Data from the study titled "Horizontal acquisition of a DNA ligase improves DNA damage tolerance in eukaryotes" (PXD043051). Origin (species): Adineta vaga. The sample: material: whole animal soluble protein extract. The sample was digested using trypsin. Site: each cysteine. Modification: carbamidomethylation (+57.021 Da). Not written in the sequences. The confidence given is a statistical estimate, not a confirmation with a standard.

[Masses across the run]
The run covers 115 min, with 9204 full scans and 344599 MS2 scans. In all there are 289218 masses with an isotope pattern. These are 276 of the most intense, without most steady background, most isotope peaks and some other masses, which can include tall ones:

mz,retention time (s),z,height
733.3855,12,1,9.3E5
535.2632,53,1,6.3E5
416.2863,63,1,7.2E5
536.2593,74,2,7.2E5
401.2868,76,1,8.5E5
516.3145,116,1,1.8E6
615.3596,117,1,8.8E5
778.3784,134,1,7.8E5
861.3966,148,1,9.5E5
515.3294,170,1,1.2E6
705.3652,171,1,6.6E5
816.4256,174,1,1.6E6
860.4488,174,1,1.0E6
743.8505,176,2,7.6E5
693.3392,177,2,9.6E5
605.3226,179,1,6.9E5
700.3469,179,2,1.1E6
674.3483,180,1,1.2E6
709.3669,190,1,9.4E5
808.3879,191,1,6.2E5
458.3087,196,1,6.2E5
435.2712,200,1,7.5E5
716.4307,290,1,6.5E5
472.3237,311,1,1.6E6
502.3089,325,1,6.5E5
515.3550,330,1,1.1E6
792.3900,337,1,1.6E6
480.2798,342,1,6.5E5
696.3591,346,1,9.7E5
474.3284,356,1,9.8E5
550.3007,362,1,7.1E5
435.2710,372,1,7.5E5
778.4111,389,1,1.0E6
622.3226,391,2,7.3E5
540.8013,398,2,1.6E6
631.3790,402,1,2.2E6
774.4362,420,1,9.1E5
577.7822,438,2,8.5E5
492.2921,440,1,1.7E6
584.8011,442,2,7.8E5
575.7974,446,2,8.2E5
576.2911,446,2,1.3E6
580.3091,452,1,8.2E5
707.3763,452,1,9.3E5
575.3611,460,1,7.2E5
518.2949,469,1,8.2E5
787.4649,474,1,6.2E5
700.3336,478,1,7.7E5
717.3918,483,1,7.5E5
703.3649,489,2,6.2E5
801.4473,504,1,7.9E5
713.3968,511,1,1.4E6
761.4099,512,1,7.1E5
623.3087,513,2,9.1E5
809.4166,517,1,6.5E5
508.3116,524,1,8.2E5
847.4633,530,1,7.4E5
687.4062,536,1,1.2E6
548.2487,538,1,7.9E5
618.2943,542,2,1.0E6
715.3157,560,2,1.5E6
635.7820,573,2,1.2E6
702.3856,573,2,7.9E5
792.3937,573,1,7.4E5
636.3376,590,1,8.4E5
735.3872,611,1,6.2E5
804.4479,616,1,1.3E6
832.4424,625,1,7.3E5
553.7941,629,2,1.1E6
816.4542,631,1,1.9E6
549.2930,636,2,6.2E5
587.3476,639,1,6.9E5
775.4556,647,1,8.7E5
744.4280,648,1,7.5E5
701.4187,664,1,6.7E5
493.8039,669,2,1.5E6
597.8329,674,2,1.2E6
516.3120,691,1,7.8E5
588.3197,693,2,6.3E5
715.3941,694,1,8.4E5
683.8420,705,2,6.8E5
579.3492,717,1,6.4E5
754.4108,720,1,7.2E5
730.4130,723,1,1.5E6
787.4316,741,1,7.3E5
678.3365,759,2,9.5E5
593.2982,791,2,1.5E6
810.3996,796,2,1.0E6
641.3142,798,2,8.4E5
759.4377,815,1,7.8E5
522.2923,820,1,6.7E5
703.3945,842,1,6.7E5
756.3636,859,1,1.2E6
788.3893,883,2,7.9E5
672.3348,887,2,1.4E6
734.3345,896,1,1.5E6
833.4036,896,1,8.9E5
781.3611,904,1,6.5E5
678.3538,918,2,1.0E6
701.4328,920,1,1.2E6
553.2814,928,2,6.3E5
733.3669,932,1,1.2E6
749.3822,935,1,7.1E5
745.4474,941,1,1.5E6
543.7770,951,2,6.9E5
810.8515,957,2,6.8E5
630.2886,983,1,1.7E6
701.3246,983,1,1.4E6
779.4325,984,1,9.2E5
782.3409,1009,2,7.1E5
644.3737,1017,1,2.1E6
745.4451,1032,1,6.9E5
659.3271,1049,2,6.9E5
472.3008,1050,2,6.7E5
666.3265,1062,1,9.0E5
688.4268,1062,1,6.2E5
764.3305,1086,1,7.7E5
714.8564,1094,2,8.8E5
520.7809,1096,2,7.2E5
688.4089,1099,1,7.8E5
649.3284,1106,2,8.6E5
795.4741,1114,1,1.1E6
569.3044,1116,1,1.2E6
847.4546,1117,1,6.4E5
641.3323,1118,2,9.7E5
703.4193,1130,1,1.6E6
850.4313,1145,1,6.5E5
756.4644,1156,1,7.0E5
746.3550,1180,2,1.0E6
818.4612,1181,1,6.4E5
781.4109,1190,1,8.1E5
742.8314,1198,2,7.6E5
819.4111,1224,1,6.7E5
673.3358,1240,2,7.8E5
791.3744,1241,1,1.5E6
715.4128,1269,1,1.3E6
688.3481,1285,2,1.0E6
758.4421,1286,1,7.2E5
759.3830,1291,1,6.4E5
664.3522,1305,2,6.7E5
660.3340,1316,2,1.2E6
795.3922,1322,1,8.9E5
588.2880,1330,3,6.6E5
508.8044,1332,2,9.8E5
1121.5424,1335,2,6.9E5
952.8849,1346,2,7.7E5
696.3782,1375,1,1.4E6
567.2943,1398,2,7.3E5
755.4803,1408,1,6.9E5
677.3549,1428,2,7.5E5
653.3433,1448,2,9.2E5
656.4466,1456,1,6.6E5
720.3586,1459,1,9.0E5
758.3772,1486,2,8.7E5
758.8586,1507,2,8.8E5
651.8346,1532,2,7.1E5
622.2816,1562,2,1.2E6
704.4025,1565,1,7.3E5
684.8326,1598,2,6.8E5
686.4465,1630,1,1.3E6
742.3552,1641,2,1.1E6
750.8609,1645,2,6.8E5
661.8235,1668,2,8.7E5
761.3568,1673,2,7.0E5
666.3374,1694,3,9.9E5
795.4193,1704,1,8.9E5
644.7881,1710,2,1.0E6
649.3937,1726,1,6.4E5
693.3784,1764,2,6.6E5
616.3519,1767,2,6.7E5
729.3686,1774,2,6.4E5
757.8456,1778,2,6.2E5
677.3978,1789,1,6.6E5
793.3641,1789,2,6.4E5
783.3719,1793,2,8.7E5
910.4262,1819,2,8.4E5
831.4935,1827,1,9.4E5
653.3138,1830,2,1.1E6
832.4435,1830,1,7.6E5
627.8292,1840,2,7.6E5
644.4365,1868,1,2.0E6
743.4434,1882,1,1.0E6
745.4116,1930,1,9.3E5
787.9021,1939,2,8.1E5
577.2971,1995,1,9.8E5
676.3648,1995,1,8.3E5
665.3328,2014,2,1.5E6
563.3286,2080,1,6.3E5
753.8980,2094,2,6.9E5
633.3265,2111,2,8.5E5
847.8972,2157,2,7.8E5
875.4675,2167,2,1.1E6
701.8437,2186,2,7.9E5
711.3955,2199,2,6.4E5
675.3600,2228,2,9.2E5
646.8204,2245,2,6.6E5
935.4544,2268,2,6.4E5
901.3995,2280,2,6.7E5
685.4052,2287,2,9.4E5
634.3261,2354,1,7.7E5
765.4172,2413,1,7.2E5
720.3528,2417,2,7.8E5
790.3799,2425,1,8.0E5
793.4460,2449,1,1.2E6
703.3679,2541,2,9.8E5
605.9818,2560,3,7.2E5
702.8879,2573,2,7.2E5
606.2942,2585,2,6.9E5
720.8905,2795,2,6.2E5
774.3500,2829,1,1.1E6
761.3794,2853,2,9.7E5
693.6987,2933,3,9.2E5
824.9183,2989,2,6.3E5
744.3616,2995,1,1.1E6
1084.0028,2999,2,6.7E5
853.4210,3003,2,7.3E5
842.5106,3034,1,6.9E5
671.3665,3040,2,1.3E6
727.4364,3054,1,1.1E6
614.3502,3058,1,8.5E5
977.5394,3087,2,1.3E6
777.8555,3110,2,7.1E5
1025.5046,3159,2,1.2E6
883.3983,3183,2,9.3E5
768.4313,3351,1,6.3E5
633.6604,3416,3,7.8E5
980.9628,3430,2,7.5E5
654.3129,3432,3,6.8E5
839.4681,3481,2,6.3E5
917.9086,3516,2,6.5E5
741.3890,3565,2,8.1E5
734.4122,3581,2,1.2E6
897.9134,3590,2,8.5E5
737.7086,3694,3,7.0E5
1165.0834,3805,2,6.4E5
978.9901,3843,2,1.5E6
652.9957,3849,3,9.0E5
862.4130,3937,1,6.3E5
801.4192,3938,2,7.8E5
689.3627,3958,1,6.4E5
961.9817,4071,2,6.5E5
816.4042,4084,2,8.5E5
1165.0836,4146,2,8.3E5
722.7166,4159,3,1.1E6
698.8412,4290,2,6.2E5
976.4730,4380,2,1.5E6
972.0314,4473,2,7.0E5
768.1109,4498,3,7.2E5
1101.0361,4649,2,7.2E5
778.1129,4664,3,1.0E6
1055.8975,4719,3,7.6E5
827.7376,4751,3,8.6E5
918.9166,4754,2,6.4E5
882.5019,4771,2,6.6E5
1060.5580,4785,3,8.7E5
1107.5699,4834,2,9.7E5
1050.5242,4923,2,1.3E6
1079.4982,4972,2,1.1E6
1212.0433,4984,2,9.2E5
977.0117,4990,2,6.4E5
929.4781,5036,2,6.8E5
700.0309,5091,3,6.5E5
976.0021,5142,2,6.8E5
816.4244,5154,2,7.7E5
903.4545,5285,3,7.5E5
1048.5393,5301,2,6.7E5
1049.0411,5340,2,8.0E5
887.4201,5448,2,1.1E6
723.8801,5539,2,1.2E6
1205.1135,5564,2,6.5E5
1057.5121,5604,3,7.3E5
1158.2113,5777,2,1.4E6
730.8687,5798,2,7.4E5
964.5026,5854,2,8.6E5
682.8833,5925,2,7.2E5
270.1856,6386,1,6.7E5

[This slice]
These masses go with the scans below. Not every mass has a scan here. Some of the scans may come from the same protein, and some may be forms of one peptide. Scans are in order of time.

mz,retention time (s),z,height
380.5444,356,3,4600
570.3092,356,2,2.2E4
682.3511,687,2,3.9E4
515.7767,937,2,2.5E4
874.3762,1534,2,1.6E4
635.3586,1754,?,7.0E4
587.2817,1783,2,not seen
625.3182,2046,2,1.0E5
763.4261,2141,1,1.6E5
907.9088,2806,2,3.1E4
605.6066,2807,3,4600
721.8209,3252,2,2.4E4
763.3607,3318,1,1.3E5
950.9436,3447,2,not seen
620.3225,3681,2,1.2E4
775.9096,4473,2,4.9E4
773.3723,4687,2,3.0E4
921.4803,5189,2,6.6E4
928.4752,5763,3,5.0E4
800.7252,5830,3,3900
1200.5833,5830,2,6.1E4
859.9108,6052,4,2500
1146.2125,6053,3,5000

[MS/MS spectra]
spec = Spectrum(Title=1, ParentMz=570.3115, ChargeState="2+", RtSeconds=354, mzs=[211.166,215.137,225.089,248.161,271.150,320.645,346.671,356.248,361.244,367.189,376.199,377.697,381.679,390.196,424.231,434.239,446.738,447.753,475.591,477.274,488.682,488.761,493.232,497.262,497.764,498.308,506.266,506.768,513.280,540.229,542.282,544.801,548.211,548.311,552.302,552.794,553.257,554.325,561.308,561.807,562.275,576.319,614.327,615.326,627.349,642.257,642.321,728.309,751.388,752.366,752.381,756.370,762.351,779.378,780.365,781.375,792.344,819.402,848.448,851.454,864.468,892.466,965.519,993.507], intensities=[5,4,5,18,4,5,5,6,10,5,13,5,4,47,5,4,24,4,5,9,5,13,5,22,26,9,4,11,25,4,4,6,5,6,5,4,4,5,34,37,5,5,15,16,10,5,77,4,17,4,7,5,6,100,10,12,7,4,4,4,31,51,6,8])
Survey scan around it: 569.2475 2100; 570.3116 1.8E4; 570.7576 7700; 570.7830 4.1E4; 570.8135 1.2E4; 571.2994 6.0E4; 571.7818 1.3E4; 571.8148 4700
Putative peptide: NRLEEHITK
Estimated probability: 99%
Alternative assignments: nothing close
From: Ubiquitin carboxyl-terminal hydrolase (IZO911_LOCUS32954, A0A815C5P6, Adineta steineri)
Matched peaks:
- b6, 779.378
- b5, 642.321
- b7, 892.466
- b6 2+, 390.196
- precursor-NH3 2+, 561.807
- precursor-H2O 2+, 561.308
- a7, 864.468
- b8 2+ isotope, 497.764
- b4, 513.280
- b7 2+, 446.738
- b8 2+, 497.262
- y2, 248.161
- a6, 751.388
- a5, 614.327
- y3, 361.244
- y5, 627.349
- y4, 498.308
- b8, 993.507
- b6-NH3, 762.351
- a8, 965.519
- b2, 271.150
- b6-NH3 2+, 381.679
- y7-H2O, 851.454

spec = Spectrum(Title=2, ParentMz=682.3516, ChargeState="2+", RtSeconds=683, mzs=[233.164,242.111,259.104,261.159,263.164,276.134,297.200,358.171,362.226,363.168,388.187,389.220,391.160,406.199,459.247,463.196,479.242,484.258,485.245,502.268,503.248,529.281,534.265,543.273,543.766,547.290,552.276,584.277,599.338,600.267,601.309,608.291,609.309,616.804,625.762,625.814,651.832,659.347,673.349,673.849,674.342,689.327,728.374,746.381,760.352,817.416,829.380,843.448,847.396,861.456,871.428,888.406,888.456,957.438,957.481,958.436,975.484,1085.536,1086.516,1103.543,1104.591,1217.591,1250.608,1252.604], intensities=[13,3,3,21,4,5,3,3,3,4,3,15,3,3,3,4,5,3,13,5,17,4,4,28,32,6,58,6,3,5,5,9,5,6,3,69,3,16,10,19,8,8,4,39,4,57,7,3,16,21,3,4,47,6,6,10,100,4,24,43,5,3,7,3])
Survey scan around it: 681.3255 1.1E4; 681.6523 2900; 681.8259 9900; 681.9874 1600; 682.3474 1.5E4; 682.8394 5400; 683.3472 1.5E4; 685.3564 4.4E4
Putative peptide: IFQSAASK(fo)PGSDK
Estimated probability: 60%
Alternative assignments: IFQSAAS(fo)KPGSDK - 30%
From: VWFA domain-containing protein (EDS130_LOCUS28135, A0A815A865, Adineta ricciae)
Matched peaks under the best match:
- y10, 975.484
- y12 2+, 625.814
- y11 2+, 552.276
- y8, 817.416
- y9, 888.456
- y11, 1103.543
- y7, 746.381
- y11-NH3 2+, 543.766
- b11-NH3 2+, 543.273
- y11-NH3, 1086.516
- b2, 261.159
- b8, 861.456
- precursor-NH3 2+, 673.849
- y5, 503.248
- y6, 659.347
- b3, 389.220
- a2, 233.164
- y5-H2O, 485.245
- y10-NH3, 958.436
- precursor-H2O 2+, 673.349
- y12, 1250.608
- y12-H2O 2+, 616.804
- b5, 547.290
- y10-H2O, 957.481
- b12 2+, 609.309
- b6-NH3, 601.309
- y10-H2O 2+, 479.242
- y7-H2O, 728.374
- b5-H2O, 529.281
- int. FQS, 363.168
- b11-NH3, 1085.536
- y9-NH3, 871.428
- y4, 406.199
- y4-H2O, 388.187
- b8-H2O, 843.448
- b12, 1217.591

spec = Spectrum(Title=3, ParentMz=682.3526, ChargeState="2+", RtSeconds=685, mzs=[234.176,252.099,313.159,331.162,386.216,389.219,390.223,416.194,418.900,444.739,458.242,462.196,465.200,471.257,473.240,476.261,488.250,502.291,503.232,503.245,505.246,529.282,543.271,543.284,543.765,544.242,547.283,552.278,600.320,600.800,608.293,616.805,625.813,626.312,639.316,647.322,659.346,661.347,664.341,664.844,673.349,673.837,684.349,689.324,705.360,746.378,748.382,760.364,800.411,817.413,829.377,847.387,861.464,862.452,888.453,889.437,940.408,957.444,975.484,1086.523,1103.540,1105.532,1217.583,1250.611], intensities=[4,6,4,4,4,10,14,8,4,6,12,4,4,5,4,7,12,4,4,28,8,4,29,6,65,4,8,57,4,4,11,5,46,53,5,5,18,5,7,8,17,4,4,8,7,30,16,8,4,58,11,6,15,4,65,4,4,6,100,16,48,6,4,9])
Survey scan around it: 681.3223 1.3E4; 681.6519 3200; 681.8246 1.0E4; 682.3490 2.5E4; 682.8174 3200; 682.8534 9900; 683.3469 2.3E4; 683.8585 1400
Putative peptide: IFQSAASK(fo)PGSDK
Estimated probability: 65%
Alternative assignments: IFQSAAS(fo)KPGSDK - 10%; IFQSAASKPGS(fo)DK - 10%
From: VWFA domain-containing protein (EDS130_LOCUS28135, A0A815A865, Adineta ricciae)
Matched peaks under the best match:
- y10, 975.484
- y9, 888.453
- y11-NH3 2+, 543.765
- y8, 817.413
- y11 2+, 552.278
- y12 2+ isotope, 626.312
- y11, 1103.540
- y12 2+, 625.813
- y7, 746.378
- b11-NH3 2+, 543.271
- y5, 503.245
- y6, 659.346
- precursor-H2O 2+, 673.349
- y11-NH3, 1086.523
- b8, 861.464
- b4-H2O, 458.242
- y10 2+, 488.250
- b3, 389.219
- y12, 1250.611
- b5, 547.283
- b7, 705.360
- b4, 476.261
- y12-H2O 2+, 616.805
- b6-H2O, 600.320
- b12, 1217.583
- b5-H2O, 529.282
- y3-H2O, 331.162
- precursor-NH3 2+, 673.837

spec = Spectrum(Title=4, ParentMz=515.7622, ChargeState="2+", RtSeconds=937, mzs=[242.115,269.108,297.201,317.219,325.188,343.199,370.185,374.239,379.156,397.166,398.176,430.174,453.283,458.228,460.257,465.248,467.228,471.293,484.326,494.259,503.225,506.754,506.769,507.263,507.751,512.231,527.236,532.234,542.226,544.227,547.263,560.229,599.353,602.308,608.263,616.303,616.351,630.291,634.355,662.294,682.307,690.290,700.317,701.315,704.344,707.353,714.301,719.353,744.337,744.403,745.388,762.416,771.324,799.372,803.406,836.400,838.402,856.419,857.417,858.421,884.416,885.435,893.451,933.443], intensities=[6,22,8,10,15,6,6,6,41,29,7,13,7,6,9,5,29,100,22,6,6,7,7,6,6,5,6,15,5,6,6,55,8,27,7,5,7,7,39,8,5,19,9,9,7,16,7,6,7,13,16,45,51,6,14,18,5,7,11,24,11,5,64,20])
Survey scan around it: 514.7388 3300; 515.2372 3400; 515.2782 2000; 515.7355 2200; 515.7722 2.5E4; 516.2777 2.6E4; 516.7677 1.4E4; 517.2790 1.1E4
Putative peptide: HMQYPGGLK
Estimated probability: 99%
Alternative assignments: nothing close
From: Ubiquitin carboxyl-terminal hydrolase (IZO911_LOCUS32954, A0A815C5P6, Adineta steineri)
Matched peaks:
- y5, 471.293
- y8, 893.451
- b4, 560.229
- b7, 771.324
- y7, 762.416
- b3-H2O, 379.156
- y6, 634.355
- b3, 397.166
- b2, 269.108
- y7-NH3, 745.388
- a4, 532.234
- int. PGGL, 325.188
- b8, 884.416
- y3, 317.219
- a8, 856.419
- b6, 714.301
- precursor-H2O 2+, 506.754
- y4, 374.239

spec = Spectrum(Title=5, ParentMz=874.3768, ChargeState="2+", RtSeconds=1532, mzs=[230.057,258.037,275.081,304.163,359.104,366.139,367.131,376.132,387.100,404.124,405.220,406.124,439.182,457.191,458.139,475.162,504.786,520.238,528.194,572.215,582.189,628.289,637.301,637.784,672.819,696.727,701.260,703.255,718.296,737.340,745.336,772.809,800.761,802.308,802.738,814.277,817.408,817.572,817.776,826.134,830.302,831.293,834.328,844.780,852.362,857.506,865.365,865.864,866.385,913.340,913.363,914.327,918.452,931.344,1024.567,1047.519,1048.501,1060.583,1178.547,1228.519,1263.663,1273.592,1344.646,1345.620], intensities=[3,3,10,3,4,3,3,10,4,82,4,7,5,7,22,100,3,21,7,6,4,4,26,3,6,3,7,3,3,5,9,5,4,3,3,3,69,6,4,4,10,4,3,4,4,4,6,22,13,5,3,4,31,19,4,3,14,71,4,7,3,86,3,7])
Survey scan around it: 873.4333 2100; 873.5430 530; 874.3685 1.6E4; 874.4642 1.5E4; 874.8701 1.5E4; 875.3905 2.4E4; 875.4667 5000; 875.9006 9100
Putative peptide: not identified

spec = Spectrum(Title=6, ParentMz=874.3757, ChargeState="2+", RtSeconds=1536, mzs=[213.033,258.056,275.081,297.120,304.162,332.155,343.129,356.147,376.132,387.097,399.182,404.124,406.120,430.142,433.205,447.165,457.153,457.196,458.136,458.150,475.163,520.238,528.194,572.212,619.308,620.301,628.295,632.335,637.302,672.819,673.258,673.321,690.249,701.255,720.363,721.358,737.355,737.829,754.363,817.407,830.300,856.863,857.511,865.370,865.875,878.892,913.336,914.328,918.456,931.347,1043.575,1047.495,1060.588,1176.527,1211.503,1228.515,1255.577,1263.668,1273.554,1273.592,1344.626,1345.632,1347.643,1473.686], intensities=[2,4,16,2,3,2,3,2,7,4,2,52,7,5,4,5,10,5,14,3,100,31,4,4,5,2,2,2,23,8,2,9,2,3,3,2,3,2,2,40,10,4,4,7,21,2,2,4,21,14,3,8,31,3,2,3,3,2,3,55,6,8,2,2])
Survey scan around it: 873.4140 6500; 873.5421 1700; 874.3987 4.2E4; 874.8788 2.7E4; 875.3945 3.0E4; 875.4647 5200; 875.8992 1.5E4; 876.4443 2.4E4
Putative peptide: no confident match

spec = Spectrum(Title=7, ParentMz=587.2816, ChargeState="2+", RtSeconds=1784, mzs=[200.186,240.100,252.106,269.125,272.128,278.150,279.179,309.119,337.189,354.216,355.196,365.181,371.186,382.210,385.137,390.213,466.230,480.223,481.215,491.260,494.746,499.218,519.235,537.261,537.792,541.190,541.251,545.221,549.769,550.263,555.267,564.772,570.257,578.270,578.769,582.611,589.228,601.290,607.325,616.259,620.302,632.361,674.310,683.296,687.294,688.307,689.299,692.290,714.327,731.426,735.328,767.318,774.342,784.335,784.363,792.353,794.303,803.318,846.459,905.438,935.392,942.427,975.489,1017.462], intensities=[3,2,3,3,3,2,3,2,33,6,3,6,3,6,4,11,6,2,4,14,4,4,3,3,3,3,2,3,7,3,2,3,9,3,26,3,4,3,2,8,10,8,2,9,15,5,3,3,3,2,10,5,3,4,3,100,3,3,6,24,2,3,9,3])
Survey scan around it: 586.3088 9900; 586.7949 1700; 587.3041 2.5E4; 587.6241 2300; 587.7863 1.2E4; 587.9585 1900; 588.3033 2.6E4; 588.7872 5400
Putative peptide: GQT(-h2o)IGDETWGK
Estimated probability: 90%
Alternative assignments: nothing close
From: a variant or close relative of Ubiquitin carboxyl-terminal hydrolase (IZO911_LOCUS32954, A0A815C5P6, Adineta steineri)
Matched peaks:
- y7, 792.353
- precursor-NH3 2+, 578.769
- y8, 905.438
- y4, 491.260
- y3, 390.213
- y6, 735.328
- y5, 620.302
- b7, 683.296
- y10-H2O 2+, 549.769
- b4, 382.210
- a4, 354.216
- b4-NH3, 365.181
- b8-NH3, 767.318
- y9 2+, 494.746
- b8, 784.335
- precursor-H2O 2+, 578.270
- y10-NH3 2+, 550.263
- b3, 269.125
- y7-H2O, 774.342

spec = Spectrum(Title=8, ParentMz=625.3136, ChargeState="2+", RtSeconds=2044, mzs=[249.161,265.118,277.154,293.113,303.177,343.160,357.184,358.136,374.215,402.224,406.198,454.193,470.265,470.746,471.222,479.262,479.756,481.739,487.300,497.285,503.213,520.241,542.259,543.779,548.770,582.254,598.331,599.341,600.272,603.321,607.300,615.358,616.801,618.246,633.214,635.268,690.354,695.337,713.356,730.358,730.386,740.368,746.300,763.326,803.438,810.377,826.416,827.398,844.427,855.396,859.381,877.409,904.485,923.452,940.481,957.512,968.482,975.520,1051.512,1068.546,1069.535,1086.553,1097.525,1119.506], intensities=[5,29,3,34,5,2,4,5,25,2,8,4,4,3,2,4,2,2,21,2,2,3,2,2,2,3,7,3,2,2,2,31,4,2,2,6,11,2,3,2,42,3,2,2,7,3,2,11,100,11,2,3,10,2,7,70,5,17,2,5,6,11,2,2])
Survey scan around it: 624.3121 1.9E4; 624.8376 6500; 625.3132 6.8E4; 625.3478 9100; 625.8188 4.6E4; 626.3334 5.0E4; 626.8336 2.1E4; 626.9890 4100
Putative peptide: YEINDQLAQR
Estimated probability: 99%
Alternative assignments: nothing close
From: a variant or close relative of VWFA domain-containing protein (EDS130_LOCUS28135, A0A815A865, Adineta ricciae)
Matched peaks:
- y7, 844.427
- y8, 957.512
- y6, 730.386
- b2, 293.113
- y5, 615.358
- a2, 265.118
- y3, 374.215
- y4, 487.300
- y9, 1086.553
- y7-NH3, 827.398
- b3, 406.198
- y5-NH3, 598.331
- y8-NH3, 940.481
- b5, 635.268
- y9-NH3, 1069.535
- int. NDQ, 358.136
- y9-H2O, 1068.546
- y2, 303.177
- y8 2+, 479.262
- precursor-NH3 2+, 616.801
- y6-NH3, 713.356
- y8-NH3 2+, 470.746
- b4, 520.241
- b5-NH3, 618.246
- b6, 763.326
- b4-NH3, 503.213
- b6-NH3, 746.300
- int. INDQ, 471.222
- y7-H2O, 826.416
- int. IND, 343.160
- b7-NH3, 859.381
- y9 2+, 543.779

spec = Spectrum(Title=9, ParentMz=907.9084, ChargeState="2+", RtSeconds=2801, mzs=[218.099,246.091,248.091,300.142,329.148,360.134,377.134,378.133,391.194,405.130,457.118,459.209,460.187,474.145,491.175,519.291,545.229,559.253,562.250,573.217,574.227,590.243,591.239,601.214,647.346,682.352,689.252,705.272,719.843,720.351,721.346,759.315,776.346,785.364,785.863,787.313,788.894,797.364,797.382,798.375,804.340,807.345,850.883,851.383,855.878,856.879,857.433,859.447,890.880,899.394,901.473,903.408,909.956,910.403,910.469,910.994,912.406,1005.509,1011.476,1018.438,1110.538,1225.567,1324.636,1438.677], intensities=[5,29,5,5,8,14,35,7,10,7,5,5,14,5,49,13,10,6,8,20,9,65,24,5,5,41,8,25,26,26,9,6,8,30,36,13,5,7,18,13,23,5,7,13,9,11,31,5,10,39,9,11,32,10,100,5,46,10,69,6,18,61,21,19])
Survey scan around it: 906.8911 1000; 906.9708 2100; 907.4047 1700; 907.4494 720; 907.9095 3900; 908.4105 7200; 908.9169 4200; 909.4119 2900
Putative peptide: NMMNVDVVDDYKSER
Estimated probability: 99%
Alternative assignments: nothing close
From: VWFA domain-containing protein (EDS130_LOCUS28135, A0A815A865, Adineta ricciae)
Matched peaks:
- y8, 1011.476
- b5, 590.243
- y10, 1225.567
- b4, 491.175
- y7, 912.406
- y5, 682.352
- precursor-NH3 2+, 899.394
- y13 2+ isotope, 785.863
- b3, 377.134
- y13 2+, 785.364
- b2, 246.091
- y12 2+ isotope, 720.351
- y12 2+, 719.843
- b6, 705.272
- b7, 804.340
- y11, 1324.636
- b5-NH3, 573.217
- y12, 1438.677
- y6, 797.382
- y9, 1110.538
- int. MNVD, 460.187
- y4, 519.291
- y14 2+ isotope, 851.383
- b7-NH3, 787.313
- b8, 903.408
- y3, 391.194
- a5, 562.250
- int. NVD, 329.148
- a7, 776.346
- y14 2+, 850.883
- b9, 1018.438
- b4-NH3, 474.145
- a2, 218.099

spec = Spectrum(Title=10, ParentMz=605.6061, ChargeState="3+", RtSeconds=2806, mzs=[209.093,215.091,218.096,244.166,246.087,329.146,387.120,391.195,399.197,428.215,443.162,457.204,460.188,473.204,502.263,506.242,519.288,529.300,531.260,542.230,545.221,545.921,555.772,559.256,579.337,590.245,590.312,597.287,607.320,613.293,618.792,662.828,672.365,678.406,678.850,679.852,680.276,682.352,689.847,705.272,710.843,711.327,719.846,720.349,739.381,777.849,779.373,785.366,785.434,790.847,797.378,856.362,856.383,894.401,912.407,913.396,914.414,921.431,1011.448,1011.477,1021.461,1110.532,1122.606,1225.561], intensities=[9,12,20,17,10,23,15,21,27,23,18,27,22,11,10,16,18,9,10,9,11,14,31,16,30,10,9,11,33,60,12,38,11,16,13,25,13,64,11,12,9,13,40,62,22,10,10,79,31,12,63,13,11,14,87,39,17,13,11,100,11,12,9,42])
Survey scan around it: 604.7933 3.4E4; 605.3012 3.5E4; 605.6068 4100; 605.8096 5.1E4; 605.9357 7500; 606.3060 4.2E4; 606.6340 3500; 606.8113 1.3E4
Same neutral mass as scan 9, in a different charge state and at about the same time. Recurring here: scan 9's y5, y6, y7, y8, y9, y10, y12 2+ and y13 2+.
Putative peptide: NMMNVDVVDDYKSER
Estimated probability: 99%
Alternative assignments: nothing close
From: VWFA domain-containing protein (EDS130_LOCUS28135, A0A815A865, Adineta ricciae)
Matched peaks:
- y8, 1011.477
- y7, 912.407
- y13 2+, 785.366
- y5, 682.352
- y6, 797.378
- y12 2+ isotope, 720.349
- y10 2+, 613.293
- y10, 1225.561
- y12 2+, 719.846
- y11 2+, 662.828
- y9 2+, 555.772
- y6 2+, 399.197
- int. NVD, 329.146
- int. NVDV, 428.215
- int. MNVD, 460.188
- y3, 391.195
- a2, 218.096
- y4, 519.288
- y8 2+, 506.242
- y7-H2O, 894.401
- y12-NH3 2+, 711.327
- b6, 705.272
- y9, 1110.532
- b2, 246.087
- y6-H2O, 779.373
- y4-NH3, 502.263
- b5, 590.245
- y12-H2O 2+, 710.843

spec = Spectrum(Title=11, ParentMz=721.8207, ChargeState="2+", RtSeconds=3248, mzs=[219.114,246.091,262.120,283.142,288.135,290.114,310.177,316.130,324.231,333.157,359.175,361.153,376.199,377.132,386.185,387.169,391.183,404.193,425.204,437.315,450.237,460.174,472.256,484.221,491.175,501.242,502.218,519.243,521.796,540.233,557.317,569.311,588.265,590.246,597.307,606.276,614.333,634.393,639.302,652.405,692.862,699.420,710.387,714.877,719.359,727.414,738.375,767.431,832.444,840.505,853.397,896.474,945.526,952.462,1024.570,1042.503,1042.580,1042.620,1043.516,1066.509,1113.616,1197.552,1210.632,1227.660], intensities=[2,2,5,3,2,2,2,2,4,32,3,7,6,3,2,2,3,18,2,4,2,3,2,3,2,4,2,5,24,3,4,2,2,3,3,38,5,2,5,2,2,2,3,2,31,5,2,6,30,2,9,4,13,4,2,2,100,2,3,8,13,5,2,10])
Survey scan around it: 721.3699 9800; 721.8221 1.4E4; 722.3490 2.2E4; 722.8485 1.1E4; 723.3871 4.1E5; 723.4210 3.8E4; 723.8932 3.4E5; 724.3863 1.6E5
Compared with scan 10, the neutral mass is about 372.17 Da lighter. Shared peaks include that scan's b2 and b5. Moved by the same mass: scan 10's y5 to 310.177 (y2 here), y6 to 425.204 (y3 here), y7 to 540.233 (y4 here), y8 to 639.302 (y5 here), y9 to 738.375 (y6 here).
Putative peptide: NMMNVDVVDDYK
Estimated probability: 90%
Alternative assignments: nothing close
From: VWFA domain-containing protein (EDS130_LOCUS28135, A0A815A865, Adineta ricciae)
Matched peaks:
- y7, 853.397
- y9, 1066.509
- y5, 639.302
- y10, 1197.552
- y8, 952.462
- b3, 377.132
- y4, 540.233
- b5, 590.246
- y6, 738.375
- b2, 246.091
- y2, 310.177
- y3, 425.204
- b4, 491.175

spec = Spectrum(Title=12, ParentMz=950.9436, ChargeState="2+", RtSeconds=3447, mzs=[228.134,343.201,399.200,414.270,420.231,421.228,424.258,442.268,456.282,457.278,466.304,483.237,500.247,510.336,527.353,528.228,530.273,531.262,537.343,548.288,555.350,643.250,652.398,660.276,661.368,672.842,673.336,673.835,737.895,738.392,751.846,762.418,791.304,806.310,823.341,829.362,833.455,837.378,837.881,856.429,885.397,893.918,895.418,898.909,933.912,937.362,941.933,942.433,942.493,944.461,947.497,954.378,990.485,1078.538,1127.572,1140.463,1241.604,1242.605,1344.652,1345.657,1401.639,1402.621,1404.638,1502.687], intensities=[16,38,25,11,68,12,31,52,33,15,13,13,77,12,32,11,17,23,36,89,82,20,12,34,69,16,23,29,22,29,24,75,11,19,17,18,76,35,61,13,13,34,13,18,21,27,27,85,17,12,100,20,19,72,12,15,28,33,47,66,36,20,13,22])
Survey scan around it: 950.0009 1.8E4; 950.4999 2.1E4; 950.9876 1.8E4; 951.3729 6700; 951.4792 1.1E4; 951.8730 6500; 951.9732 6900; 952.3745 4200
Putative peptide: NLGNTCYMNATLQCLK
Estimated probability: 99%
Alternative assignments: nothing close
From: Ubiquitin carboxyl-terminal hydrolase (IZO911_LOCUS32954, A0A815C5P6, Adineta steineri)
Matched peaks:
- y8, 947.497
- y4, 548.288
- precursor-NH3 2+, 942.433
- b5, 500.247
- y7, 833.455
- y6, 762.418
- y9, 1078.538
- y5, 661.368
- y3, 420.231
- y14 2+ isotope, 837.881
- int. TLQ, 343.201
- y11, 1401.639
- y14 2+, 837.378
- y15 2+, 893.918
- b6, 660.276
- y10 isotope, 1242.605
- y10, 1241.604
- precursor-H2O 2+, 941.933
- b8-NH3, 937.362
- b4, 399.200
- y12 2+, 751.846
- y4-NH3, 531.262
- y12, 1502.687
- b8, 954.378
- b6-NH3, 643.250
- b7-NH3, 806.310
- b7, 823.341
- y4-H2O, 530.273
- b2, 228.134
- y15-NH3 2+, 885.397

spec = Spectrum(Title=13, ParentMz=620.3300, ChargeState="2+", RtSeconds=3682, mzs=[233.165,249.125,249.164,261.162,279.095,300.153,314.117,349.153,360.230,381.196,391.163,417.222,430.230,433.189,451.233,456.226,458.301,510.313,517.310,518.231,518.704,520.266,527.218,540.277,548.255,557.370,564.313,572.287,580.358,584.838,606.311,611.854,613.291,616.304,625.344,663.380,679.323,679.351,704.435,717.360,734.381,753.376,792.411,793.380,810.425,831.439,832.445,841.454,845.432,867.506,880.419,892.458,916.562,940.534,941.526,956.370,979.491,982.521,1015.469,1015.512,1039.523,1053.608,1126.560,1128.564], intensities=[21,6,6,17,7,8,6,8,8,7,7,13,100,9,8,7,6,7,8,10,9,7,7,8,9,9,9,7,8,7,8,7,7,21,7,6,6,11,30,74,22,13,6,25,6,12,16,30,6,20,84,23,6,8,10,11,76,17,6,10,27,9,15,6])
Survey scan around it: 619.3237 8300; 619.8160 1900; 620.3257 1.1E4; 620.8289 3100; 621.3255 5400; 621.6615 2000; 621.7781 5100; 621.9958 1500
Putative peptide: IFVYTWPADK
Estimated probability: 99%
Alternative assignments: nothing close
From: Uncharacterized protein (EDS130_LOCUS18612, A0A814M4S0, Adineta ricciae)
Matched peaks:
- y4, 430.230
- y7, 880.419
- y8, 979.491
- y6, 717.360
- y5, 616.304
- a2, 233.165
- b2, 261.162
- y9, 1126.560
- int. YTWP, 548.255
- b3, 360.230
- int. TWPA, 456.226
- b6-H2O, 792.411
- b6, 810.425

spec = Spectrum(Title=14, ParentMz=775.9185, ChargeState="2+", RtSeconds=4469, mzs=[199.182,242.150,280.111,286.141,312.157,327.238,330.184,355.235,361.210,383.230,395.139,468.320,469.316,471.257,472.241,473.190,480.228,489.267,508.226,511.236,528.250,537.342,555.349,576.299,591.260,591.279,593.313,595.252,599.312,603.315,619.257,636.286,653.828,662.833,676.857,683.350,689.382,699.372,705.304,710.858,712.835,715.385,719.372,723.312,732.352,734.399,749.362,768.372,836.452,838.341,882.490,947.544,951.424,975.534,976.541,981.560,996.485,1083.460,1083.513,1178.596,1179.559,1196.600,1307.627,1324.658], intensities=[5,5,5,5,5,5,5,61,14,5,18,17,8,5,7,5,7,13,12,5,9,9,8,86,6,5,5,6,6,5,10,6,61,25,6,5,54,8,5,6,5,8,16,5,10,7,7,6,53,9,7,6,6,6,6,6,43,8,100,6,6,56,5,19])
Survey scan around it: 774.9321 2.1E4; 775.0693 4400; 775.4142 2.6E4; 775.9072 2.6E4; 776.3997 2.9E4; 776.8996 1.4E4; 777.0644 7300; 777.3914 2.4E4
Putative peptide: LLQLSCFISQDVK
Estimated probability: 99%
Alternative assignments: nothing close
From: a variant or close relative of Ubiquitin carboxyl-terminal hydrolase (IZO911_LOCUS32954, A0A815C5P6, Adineta steineri)
Matched peaks:
- y9, 1083.513
- y5, 576.299
- y11-H2O 2+, 653.828
- b3, 355.235
- y10, 1196.600
- y6, 689.382
- y7, 836.452
- y8, 996.485
- y11 2+, 662.833
- y11, 1324.658
- int. SCF, 395.139
- b4, 468.320
- y12 2+, 719.372
- y3, 361.210
- y4, 489.267
- int. LSCF, 508.226
- b5-H2O, 537.342
- b5, 555.349
- b6, 715.385
- y4-NH3, 472.241
- a8, 947.544
- b8 isotope, 976.541
- b8, 975.534
- y12-NH3 2+, 710.858
- y10-H2O, 1178.596
- y4-H2O, 471.257
- a2, 199.182
- a3, 327.238
- int. LQ, 242.150
- y11-NH3, 1307.627

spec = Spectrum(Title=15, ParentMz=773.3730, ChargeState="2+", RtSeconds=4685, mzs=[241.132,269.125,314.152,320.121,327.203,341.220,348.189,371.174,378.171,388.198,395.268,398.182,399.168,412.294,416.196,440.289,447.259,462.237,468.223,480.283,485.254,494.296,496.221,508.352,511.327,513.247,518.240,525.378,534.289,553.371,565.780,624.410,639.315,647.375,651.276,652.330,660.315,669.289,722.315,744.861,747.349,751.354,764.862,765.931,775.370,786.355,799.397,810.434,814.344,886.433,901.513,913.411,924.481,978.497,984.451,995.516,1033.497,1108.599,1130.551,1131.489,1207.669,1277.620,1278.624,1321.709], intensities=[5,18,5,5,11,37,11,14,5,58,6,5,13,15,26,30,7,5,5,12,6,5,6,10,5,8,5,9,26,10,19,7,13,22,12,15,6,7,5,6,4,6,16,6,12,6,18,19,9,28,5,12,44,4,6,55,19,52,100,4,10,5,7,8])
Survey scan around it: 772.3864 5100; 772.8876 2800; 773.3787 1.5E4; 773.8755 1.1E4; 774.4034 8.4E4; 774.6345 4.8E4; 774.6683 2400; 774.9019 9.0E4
Putative peptide: GPNFPFSFGDYVAK
Estimated probability: 99%
Alternative assignments: nothing close
From: VWFA domain-containing protein (EDS130_LOCUS28135, A0A815A865, Adineta ricciae)
Matched peaks:
- y10, 1130.551
- a4, 388.198
- y8, 886.433
- b4, 416.196
- y10 2+, 565.780
- y9, 1033.497
- y7, 799.397
- b3, 269.125
- precursor-NH3 2+, 764.862
- y6, 652.330
- y11 2+, 639.315
- b4-NH3, 399.168
- int. PFSFGD, 651.276
- y4, 480.283
- b5, 513.247
- b5-NH3, 496.221
- b6, 660.315
- y13 2+, 744.861
- a5, 485.254
- int. FGD, 320.121
- a3, 241.132
- b4-H2O, 398.182
- y11, 1277.620
- b7, 747.349

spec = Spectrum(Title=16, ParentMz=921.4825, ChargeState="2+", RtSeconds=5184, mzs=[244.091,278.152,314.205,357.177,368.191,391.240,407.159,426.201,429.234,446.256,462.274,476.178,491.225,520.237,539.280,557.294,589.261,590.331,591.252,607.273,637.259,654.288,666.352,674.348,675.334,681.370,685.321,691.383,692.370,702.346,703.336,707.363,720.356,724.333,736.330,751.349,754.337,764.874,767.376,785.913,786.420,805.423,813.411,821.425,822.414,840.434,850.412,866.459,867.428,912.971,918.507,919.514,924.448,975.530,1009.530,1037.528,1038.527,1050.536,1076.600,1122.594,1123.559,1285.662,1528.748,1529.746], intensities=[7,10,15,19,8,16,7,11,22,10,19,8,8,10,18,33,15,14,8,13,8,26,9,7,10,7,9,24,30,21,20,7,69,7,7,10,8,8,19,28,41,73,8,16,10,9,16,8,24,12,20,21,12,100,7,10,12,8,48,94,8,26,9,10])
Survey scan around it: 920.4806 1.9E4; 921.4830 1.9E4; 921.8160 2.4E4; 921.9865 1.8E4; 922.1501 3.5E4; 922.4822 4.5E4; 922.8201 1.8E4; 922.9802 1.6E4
Putative peptide: no reliable match

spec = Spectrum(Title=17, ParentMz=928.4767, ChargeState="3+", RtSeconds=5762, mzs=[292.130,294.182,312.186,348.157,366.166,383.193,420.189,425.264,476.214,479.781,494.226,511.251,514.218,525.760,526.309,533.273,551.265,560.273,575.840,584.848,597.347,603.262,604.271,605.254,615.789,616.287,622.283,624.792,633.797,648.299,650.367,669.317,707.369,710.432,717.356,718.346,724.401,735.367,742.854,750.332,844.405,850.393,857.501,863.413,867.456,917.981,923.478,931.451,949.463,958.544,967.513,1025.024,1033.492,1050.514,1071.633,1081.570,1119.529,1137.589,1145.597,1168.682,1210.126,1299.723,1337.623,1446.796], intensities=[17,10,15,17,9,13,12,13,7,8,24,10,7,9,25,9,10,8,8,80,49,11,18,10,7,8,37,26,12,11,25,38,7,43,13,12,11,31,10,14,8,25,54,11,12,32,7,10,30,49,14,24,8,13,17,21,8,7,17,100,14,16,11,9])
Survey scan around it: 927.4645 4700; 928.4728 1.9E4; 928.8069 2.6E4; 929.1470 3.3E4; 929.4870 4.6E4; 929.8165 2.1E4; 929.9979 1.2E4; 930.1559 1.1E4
Putative peptide: TTYQQLDVTSEAFMPLTFLATIHR
Estimated probability: 99%
Alternative assignments: nothing close
From: Ubiquitin carboxyl-terminal hydrolase (IZO911_LOCUS32954, A0A815C5P6, Adineta steineri)
Matched peaks:
- y10, 1168.682
- y10 2+, 584.848
- y7, 857.501
- y5, 597.347
- y8, 958.544
- y6, 710.432
- b5, 622.283
- y16 2+, 917.981
- b6, 735.367
- b8, 949.463
- y4, 526.309
- b7, 850.393
- y11 2+, 650.367
- y18 2+, 1025.024
- b4, 494.226
- y19 2+, 1081.570
- b5-H2O, 604.271
- y20 2+, 1145.597
- b3-H2O, 348.157
- int. YQ, 292.130
- y9, 1071.633
- y11, 1299.723
- y17 2+, 967.513
- b9, 1050.514
- y3, 425.264
- b6-H2O, 717.356
- y15 2+, 867.456
- b6-NH3, 718.346
- int. YQQ, 420.189
- b12, 1337.623
- b5-NH3, 605.254
- b8-H2O, 931.451
- y12, 1446.796
- b3, 366.166
- int. YQQL, 533.273
- y10-H2O 2+, 575.840
- b10-H2O, 1119.529
- y8 2+, 479.781
- b9-NH3, 1033.492
- b4-H2O, 476.214
- a6, 707.369

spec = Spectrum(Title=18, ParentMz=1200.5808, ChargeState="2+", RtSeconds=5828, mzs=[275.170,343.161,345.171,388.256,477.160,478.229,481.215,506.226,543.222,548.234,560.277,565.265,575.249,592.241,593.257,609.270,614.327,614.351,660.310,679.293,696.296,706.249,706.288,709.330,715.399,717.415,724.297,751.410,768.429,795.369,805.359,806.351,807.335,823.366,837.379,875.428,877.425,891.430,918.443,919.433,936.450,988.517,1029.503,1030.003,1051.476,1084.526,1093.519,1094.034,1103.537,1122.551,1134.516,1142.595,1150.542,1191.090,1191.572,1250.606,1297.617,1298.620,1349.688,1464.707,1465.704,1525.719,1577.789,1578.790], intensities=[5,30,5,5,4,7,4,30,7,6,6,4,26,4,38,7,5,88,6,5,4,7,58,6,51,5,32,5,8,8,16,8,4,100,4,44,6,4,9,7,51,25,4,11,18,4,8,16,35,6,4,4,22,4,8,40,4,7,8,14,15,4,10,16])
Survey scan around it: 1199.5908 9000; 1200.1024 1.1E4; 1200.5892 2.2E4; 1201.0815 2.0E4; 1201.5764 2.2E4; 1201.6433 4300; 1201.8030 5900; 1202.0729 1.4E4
Putative peptide: DVQYSMVLDVFDLCTPELQK
Estimated probability: 99%
Alternative assignments: nothing close
From: a variant or close relative of Ubiquitin carboxyl-terminal hydrolase (IZO911_LOCUS32954, A0A815C5P6, Adineta steineri)
Matched peaks:
- b7, 823.366
- y5, 614.351
- b6-H2O, 706.288
- b8, 936.450
- y6, 715.399
- y7, 875.428
- y10, 1250.606
- b5, 593.257
- y9, 1103.537
- b6, 724.297
- b4, 506.226
- b3, 343.161
- b5-H2O, 575.249
- y8, 988.517
- b10, 1150.542
- b9, 1051.476
- b7-H2O, 805.359
- y13 isotope, 1578.790
- y12 isotope, 1465.704
- y12, 1464.707
- y17 2+ isotope, 1030.003
- y13, 1577.789
- b8-H2O, 918.443
- y18 2+, 1093.519
- precursor-H2O 2+, 1191.572
- y11, 1349.688
- a7, 795.369
- b8-NH3, 919.433
- a4, 478.229
- a10, 1122.551
- y2, 275.170
- y3, 388.256
- y17 2+, 1029.503
- int. YSMV, 481.215
- a5, 565.265
- b11, 1297.617
- b13, 1525.719
- y18-H2O 2+, 1084.526

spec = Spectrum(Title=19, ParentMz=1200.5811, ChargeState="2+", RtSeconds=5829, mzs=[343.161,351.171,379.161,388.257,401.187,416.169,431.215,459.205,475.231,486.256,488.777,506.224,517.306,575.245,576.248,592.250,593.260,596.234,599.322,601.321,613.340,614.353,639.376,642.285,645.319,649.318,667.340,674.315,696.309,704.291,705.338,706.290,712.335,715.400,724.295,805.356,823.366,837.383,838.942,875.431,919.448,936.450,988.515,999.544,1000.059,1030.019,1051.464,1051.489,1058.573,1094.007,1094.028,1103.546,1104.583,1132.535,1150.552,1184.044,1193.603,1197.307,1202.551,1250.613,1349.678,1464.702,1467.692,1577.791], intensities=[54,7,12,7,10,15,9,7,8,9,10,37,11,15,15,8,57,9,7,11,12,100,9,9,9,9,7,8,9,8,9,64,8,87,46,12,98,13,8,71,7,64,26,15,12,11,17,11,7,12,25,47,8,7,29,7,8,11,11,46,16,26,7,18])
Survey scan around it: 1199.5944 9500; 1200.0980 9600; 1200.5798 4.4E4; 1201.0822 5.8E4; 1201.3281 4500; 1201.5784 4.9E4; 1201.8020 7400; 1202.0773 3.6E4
The same precursor as scan 18 and at about the same time. The peaks in common include scan 18's y6, y7, y8, y9, y10, y11, y12 and y13.
Putative peptide: DVQYSMVLDVFDLCTPELQK
Estimated probability: 99%
Alternative assignments: nothing close
From: a variant or close relative of Ubiquitin carboxyl-terminal hydrolase (IZO911_LOCUS32954, A0A815C5P6, Adineta steineri)
Matched peaks:
- y5, 614.353
- b7, 823.366
- y6, 715.400
- y7, 875.431
- b8, 936.450
- b6-H2O, 706.290
- b5, 593.260
- b3, 343.161
- y9, 1103.546
- b6, 724.295
- y10, 1250.613
- b4, 506.224
- b10, 1150.552
- y8, 988.515
- y12, 1464.702
- y13, 1577.791
- y11, 1349.678
- b5-H2O, 575.245
- b7-H2O, 805.356
- int. QYS, 379.161
- y4, 517.306
- b9, 1051.489
- y14 2+, 838.942
- b10-H2O, 1132.535
- y3, 388.257

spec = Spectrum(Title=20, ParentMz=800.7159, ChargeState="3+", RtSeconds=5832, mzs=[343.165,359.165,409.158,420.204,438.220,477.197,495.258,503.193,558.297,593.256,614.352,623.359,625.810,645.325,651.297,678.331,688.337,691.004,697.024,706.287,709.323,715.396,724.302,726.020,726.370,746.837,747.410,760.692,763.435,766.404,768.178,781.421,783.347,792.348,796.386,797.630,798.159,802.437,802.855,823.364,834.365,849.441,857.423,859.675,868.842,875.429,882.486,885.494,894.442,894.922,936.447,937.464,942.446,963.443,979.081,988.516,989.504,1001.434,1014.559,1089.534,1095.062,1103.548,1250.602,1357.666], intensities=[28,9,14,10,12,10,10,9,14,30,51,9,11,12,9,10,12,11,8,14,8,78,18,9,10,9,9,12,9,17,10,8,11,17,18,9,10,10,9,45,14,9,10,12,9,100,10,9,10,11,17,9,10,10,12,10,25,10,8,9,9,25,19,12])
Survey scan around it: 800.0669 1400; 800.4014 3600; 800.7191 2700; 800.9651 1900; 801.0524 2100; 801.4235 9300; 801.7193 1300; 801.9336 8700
The same neutral mass as scan 18, in a different charge state and at about the same time. Recurring here: that scan's b7, b8, y5, y6, y7, y8, y9 and y10.
Putative peptide: DVQYSMVLDVFDLCTPELQK
Estimated probability: 99%
Alternative assignments: nothing close
From: a variant or close relative of Ubiquitin carboxyl-terminal hydrolase (IZO911_LOCUS32954, A0A815C5P6, Adineta steineri)
Matched peaks:
- y7, 875.429
- y6, 715.396
- y5, 614.352
- b7, 823.364
- b5, 593.256
- b3, 343.165
- y9, 1103.548
- y10, 1250.602
- b6, 724.302
- b8, 936.447
- b6-H2O, 706.287
- y7 2+, 438.220
- y10 2+, 625.810
- int. DVFD, 477.197
- y7-H2O, 857.423
- y8, 988.516

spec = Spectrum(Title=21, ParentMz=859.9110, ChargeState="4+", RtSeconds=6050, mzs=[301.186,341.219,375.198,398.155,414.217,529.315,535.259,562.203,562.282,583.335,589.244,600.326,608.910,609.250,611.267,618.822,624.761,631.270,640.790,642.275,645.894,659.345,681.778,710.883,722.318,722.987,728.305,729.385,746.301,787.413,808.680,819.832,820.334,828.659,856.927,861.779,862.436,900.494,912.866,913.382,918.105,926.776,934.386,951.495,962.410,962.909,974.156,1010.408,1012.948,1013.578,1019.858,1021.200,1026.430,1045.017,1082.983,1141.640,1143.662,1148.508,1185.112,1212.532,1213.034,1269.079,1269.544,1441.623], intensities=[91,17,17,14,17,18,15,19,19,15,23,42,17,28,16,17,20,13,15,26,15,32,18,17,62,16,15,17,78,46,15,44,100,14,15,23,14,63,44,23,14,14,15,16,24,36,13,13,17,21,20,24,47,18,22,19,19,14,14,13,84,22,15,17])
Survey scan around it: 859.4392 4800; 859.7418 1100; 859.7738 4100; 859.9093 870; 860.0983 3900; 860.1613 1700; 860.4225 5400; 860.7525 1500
Putative peptide: DDHGHLMQQDANEFWVQLMQILQMNIPGK
Estimated probability: 99%
Alternative assignments: nothing close
From: Ubiquitin carboxyl-terminal hydrolase (IZO911_LOCUS32954, A0A815C5P6, Adineta steineri)
Matched peaks:
- y3, 301.186
- b13 2+, 746.301
- y8, 900.494
- b18 3+, 722.318
- b17 2+, 1026.430
- y7, 787.413
- b15 2+, 912.866
- b14 2+, 819.832
- b16 2+ isotope, 962.909
- y6, 659.345
- b15 3+ isotope, 609.250
- b16 2+, 962.410
- b10 2+, 589.244
- b18 2+, 1082.983
- b21 2+, 1269.079
- y9, 1013.578
- b11 2+, 624.761
- y10, 1141.640
- b5, 562.203
- b12 2+, 681.778
- b15 3+, 608.910
- int. VQL, 341.219
- int. WVQ, 414.217
- b8, 934.386
- b20 3+, 808.680
- b19 2+, 1148.508
- b23 3+, 926.776
- b20 2+, 1212.532

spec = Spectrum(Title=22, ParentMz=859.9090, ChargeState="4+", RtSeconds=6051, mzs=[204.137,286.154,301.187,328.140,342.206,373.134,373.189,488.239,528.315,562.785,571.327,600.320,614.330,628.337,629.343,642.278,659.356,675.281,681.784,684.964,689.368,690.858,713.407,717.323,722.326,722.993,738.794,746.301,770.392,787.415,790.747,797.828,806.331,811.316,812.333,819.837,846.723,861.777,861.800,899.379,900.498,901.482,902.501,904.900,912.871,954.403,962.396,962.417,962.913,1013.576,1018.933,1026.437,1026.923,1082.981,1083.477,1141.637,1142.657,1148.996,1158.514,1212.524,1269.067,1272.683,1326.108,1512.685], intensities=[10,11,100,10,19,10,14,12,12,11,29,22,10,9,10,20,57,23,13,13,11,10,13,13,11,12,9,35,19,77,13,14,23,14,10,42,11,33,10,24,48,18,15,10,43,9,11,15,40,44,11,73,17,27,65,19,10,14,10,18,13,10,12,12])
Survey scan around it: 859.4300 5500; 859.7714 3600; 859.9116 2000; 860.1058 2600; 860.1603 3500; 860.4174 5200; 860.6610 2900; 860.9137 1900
The same precursor as scan 21 and at about the same time. Recurring here: scan 21's b20 2+, b21 2+, y3, y6, y7, y8, y9 and y10.
Putative peptide: DDHGHLMQQDANEFWVQLMQILQMNIPGK
Estimated probability: 99%
Alternative assignments: nothing close
From: Ubiquitin carboxyl-terminal hydrolase (IZO911_LOCUS32954, A0A815C5P6, Adineta steineri)
Matched peaks:
- y3, 301.187
- y7, 787.415
- b17 2+, 1026.437
- b18 2+ isotope, 1083.477
- y6, 659.356
- y8, 900.498
- y9, 1013.576
- b15 2+, 912.871
- b14 2+, 819.837
- b13 2+, 746.301
- y10 2+, 571.327
- b18 2+, 1082.981
- b7, 806.331
- b6, 675.281
- y10, 1141.637
- y7-NH3, 770.392
- b20 2+, 1212.524
- b16 2+, 962.417
- b14-NH3 2+, 811.316
- int. LMQ, 373.189
- b21 2+, 1269.067
- b12 2+, 681.784
- y5, 528.315
- b18 3+, 722.326
- int. WV, 286.154
- y2, 204.137
- y11, 1272.683
- y11-NH3 2+, 628.337

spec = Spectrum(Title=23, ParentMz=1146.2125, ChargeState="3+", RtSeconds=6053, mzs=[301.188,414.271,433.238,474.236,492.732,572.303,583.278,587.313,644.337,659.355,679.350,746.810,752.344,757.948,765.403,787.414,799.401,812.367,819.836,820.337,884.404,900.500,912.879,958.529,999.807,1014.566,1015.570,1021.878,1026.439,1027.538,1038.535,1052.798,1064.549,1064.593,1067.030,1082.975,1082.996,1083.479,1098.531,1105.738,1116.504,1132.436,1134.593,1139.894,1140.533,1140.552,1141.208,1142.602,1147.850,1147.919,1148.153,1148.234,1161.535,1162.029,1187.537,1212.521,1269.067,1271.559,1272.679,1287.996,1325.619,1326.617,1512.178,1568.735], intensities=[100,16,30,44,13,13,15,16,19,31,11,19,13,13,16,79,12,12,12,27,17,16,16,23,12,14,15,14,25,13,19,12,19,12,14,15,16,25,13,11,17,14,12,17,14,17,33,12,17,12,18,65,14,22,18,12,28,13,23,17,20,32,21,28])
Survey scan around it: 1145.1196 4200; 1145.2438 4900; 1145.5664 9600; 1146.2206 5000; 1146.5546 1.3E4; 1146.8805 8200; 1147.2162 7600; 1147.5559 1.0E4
Same neutral mass as scan 21, in a different charge state and at about the same time. Shared peaks include that scan's b17 2+, b18 2+, b20 2+, b21 2+, y3, y6, y7 and y8.
Putative peptide: DDHGHLMQQDANEFWVQLMQILQMNIPGK
Estimated probability: 90%
Alternative assignments: nothing close
From: Ubiquitin carboxyl-terminal hydrolase (IZO911_LOCUS32954, A0A815C5P6, Adineta steineri)
Matched peaks:
- y3, 301.188
- y7, 787.414
- y6, 659.355
- b26 2+, 1568.735
- b21 2+, 1269.067
- b17 2+, 1026.439
- b18 2+ isotope, 1083.479
- y11, 1272.679
- b25 2+, 1512.178
- b22 2+, 1325.619
- y4, 414.271
- y8, 900.500
- b15 2+, 912.879
- b18 2+, 1082.975
- precursor-NH3 3+, 1140.533
- b14 2+, 819.836
- b20 2+, 1212.521

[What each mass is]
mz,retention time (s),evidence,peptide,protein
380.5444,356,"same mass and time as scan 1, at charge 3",NRLEEHITK,Ubiquitin carboxyl-terminal hydrolase (A0A815C5P6)
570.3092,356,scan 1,NRLEEHITK,Ubiquitin carboxyl-terminal hydrolase (A0A815C5P6)
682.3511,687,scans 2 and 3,IFQSAASK(fo)PGSDK (site uncertain),VWFA domain-containing protein (A0A815A865)
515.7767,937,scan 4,HMQYPGGLK,Ubiquitin carboxyl-terminal hydrolase (A0A815C5P6)
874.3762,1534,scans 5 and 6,unassigned,-
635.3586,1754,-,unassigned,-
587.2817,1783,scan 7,GQT(-h2o)IGDETWGK,a variant or close relative of Ubiquitin carboxyl-terminal hydrolase (A0A815C5P6)
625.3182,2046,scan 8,YEINDQLAQR,a variant or close relative of VWFA domain-containing protein (A0A815A865)
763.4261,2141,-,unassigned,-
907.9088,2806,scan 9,NMMNVDVVDDYKSER,VWFA domain-containing protein (A0A815A865)
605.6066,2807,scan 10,NMMNVDVVDDYKSER,VWFA domain-containing protein (A0A815A865)
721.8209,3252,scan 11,NMMNVDVVDDYK,VWFA domain-containing protein (A0A815A865)
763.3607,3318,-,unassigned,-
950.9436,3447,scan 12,NLGNTCYMNATLQCLK,Ubiquitin carboxyl-terminal hydrolase (A0A815C5P6)
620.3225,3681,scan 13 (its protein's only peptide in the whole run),IFVYTWPADK,Uncharacterized protein (A0A814M4S0) (rests on one peptide)
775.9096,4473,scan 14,LLQLSCFISQDVK,a variant or close relative of Ubiquitin carboxyl-terminal hydrolase (A0A815C5P6)
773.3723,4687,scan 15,GPNFPFSFGDYVAK,VWFA domain-containing protein (A0A815A865)
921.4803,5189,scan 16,unassigned,-
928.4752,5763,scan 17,TTYQQLDVTSEAFMPLTFLATIHR,Ubiquitin carboxyl-terminal hydrolase (A0A815C5P6)
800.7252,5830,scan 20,DVQYSMVLDVFDLCTPELQK,a variant or close relative of Ubiquitin carboxyl-terminal hydrolase (A0A815C5P6)
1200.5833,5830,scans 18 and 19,DVQYSMVLDVFDLCTPELQK,a variant or close relative of Ubiquitin carboxyl-terminal hydrolase (A0A815C5P6)
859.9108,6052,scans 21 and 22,DDHGHLMQQDANEFWVQLMQILQMNIPGK,Ubiquitin carboxyl-terminal hydrolase (A0A815C5P6)
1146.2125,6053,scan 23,DDHGHLMQQDANEFWVQLMQILQMNIPGK,Ubiquitin carboxyl-terminal hydrolase (A0A815C5P6)

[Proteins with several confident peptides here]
- Scans 1, 4, 7, 12, 14, 17, 18, 19, 20, 21, 22 and 23: 8 peptides of Ubiquitin carboxyl-terminal hydrolase (IZO911_LOCUS32954, A0A815C5P6, Adineta steineri) or of its close relatives.
- Scans 2, 3, 8, 9, 10, 11 and 15: 5 peptides of VWFA domain-containing protein (EDS130_LOCUS28135, A0A815A865, Adineta ricciae) or of its close relatives.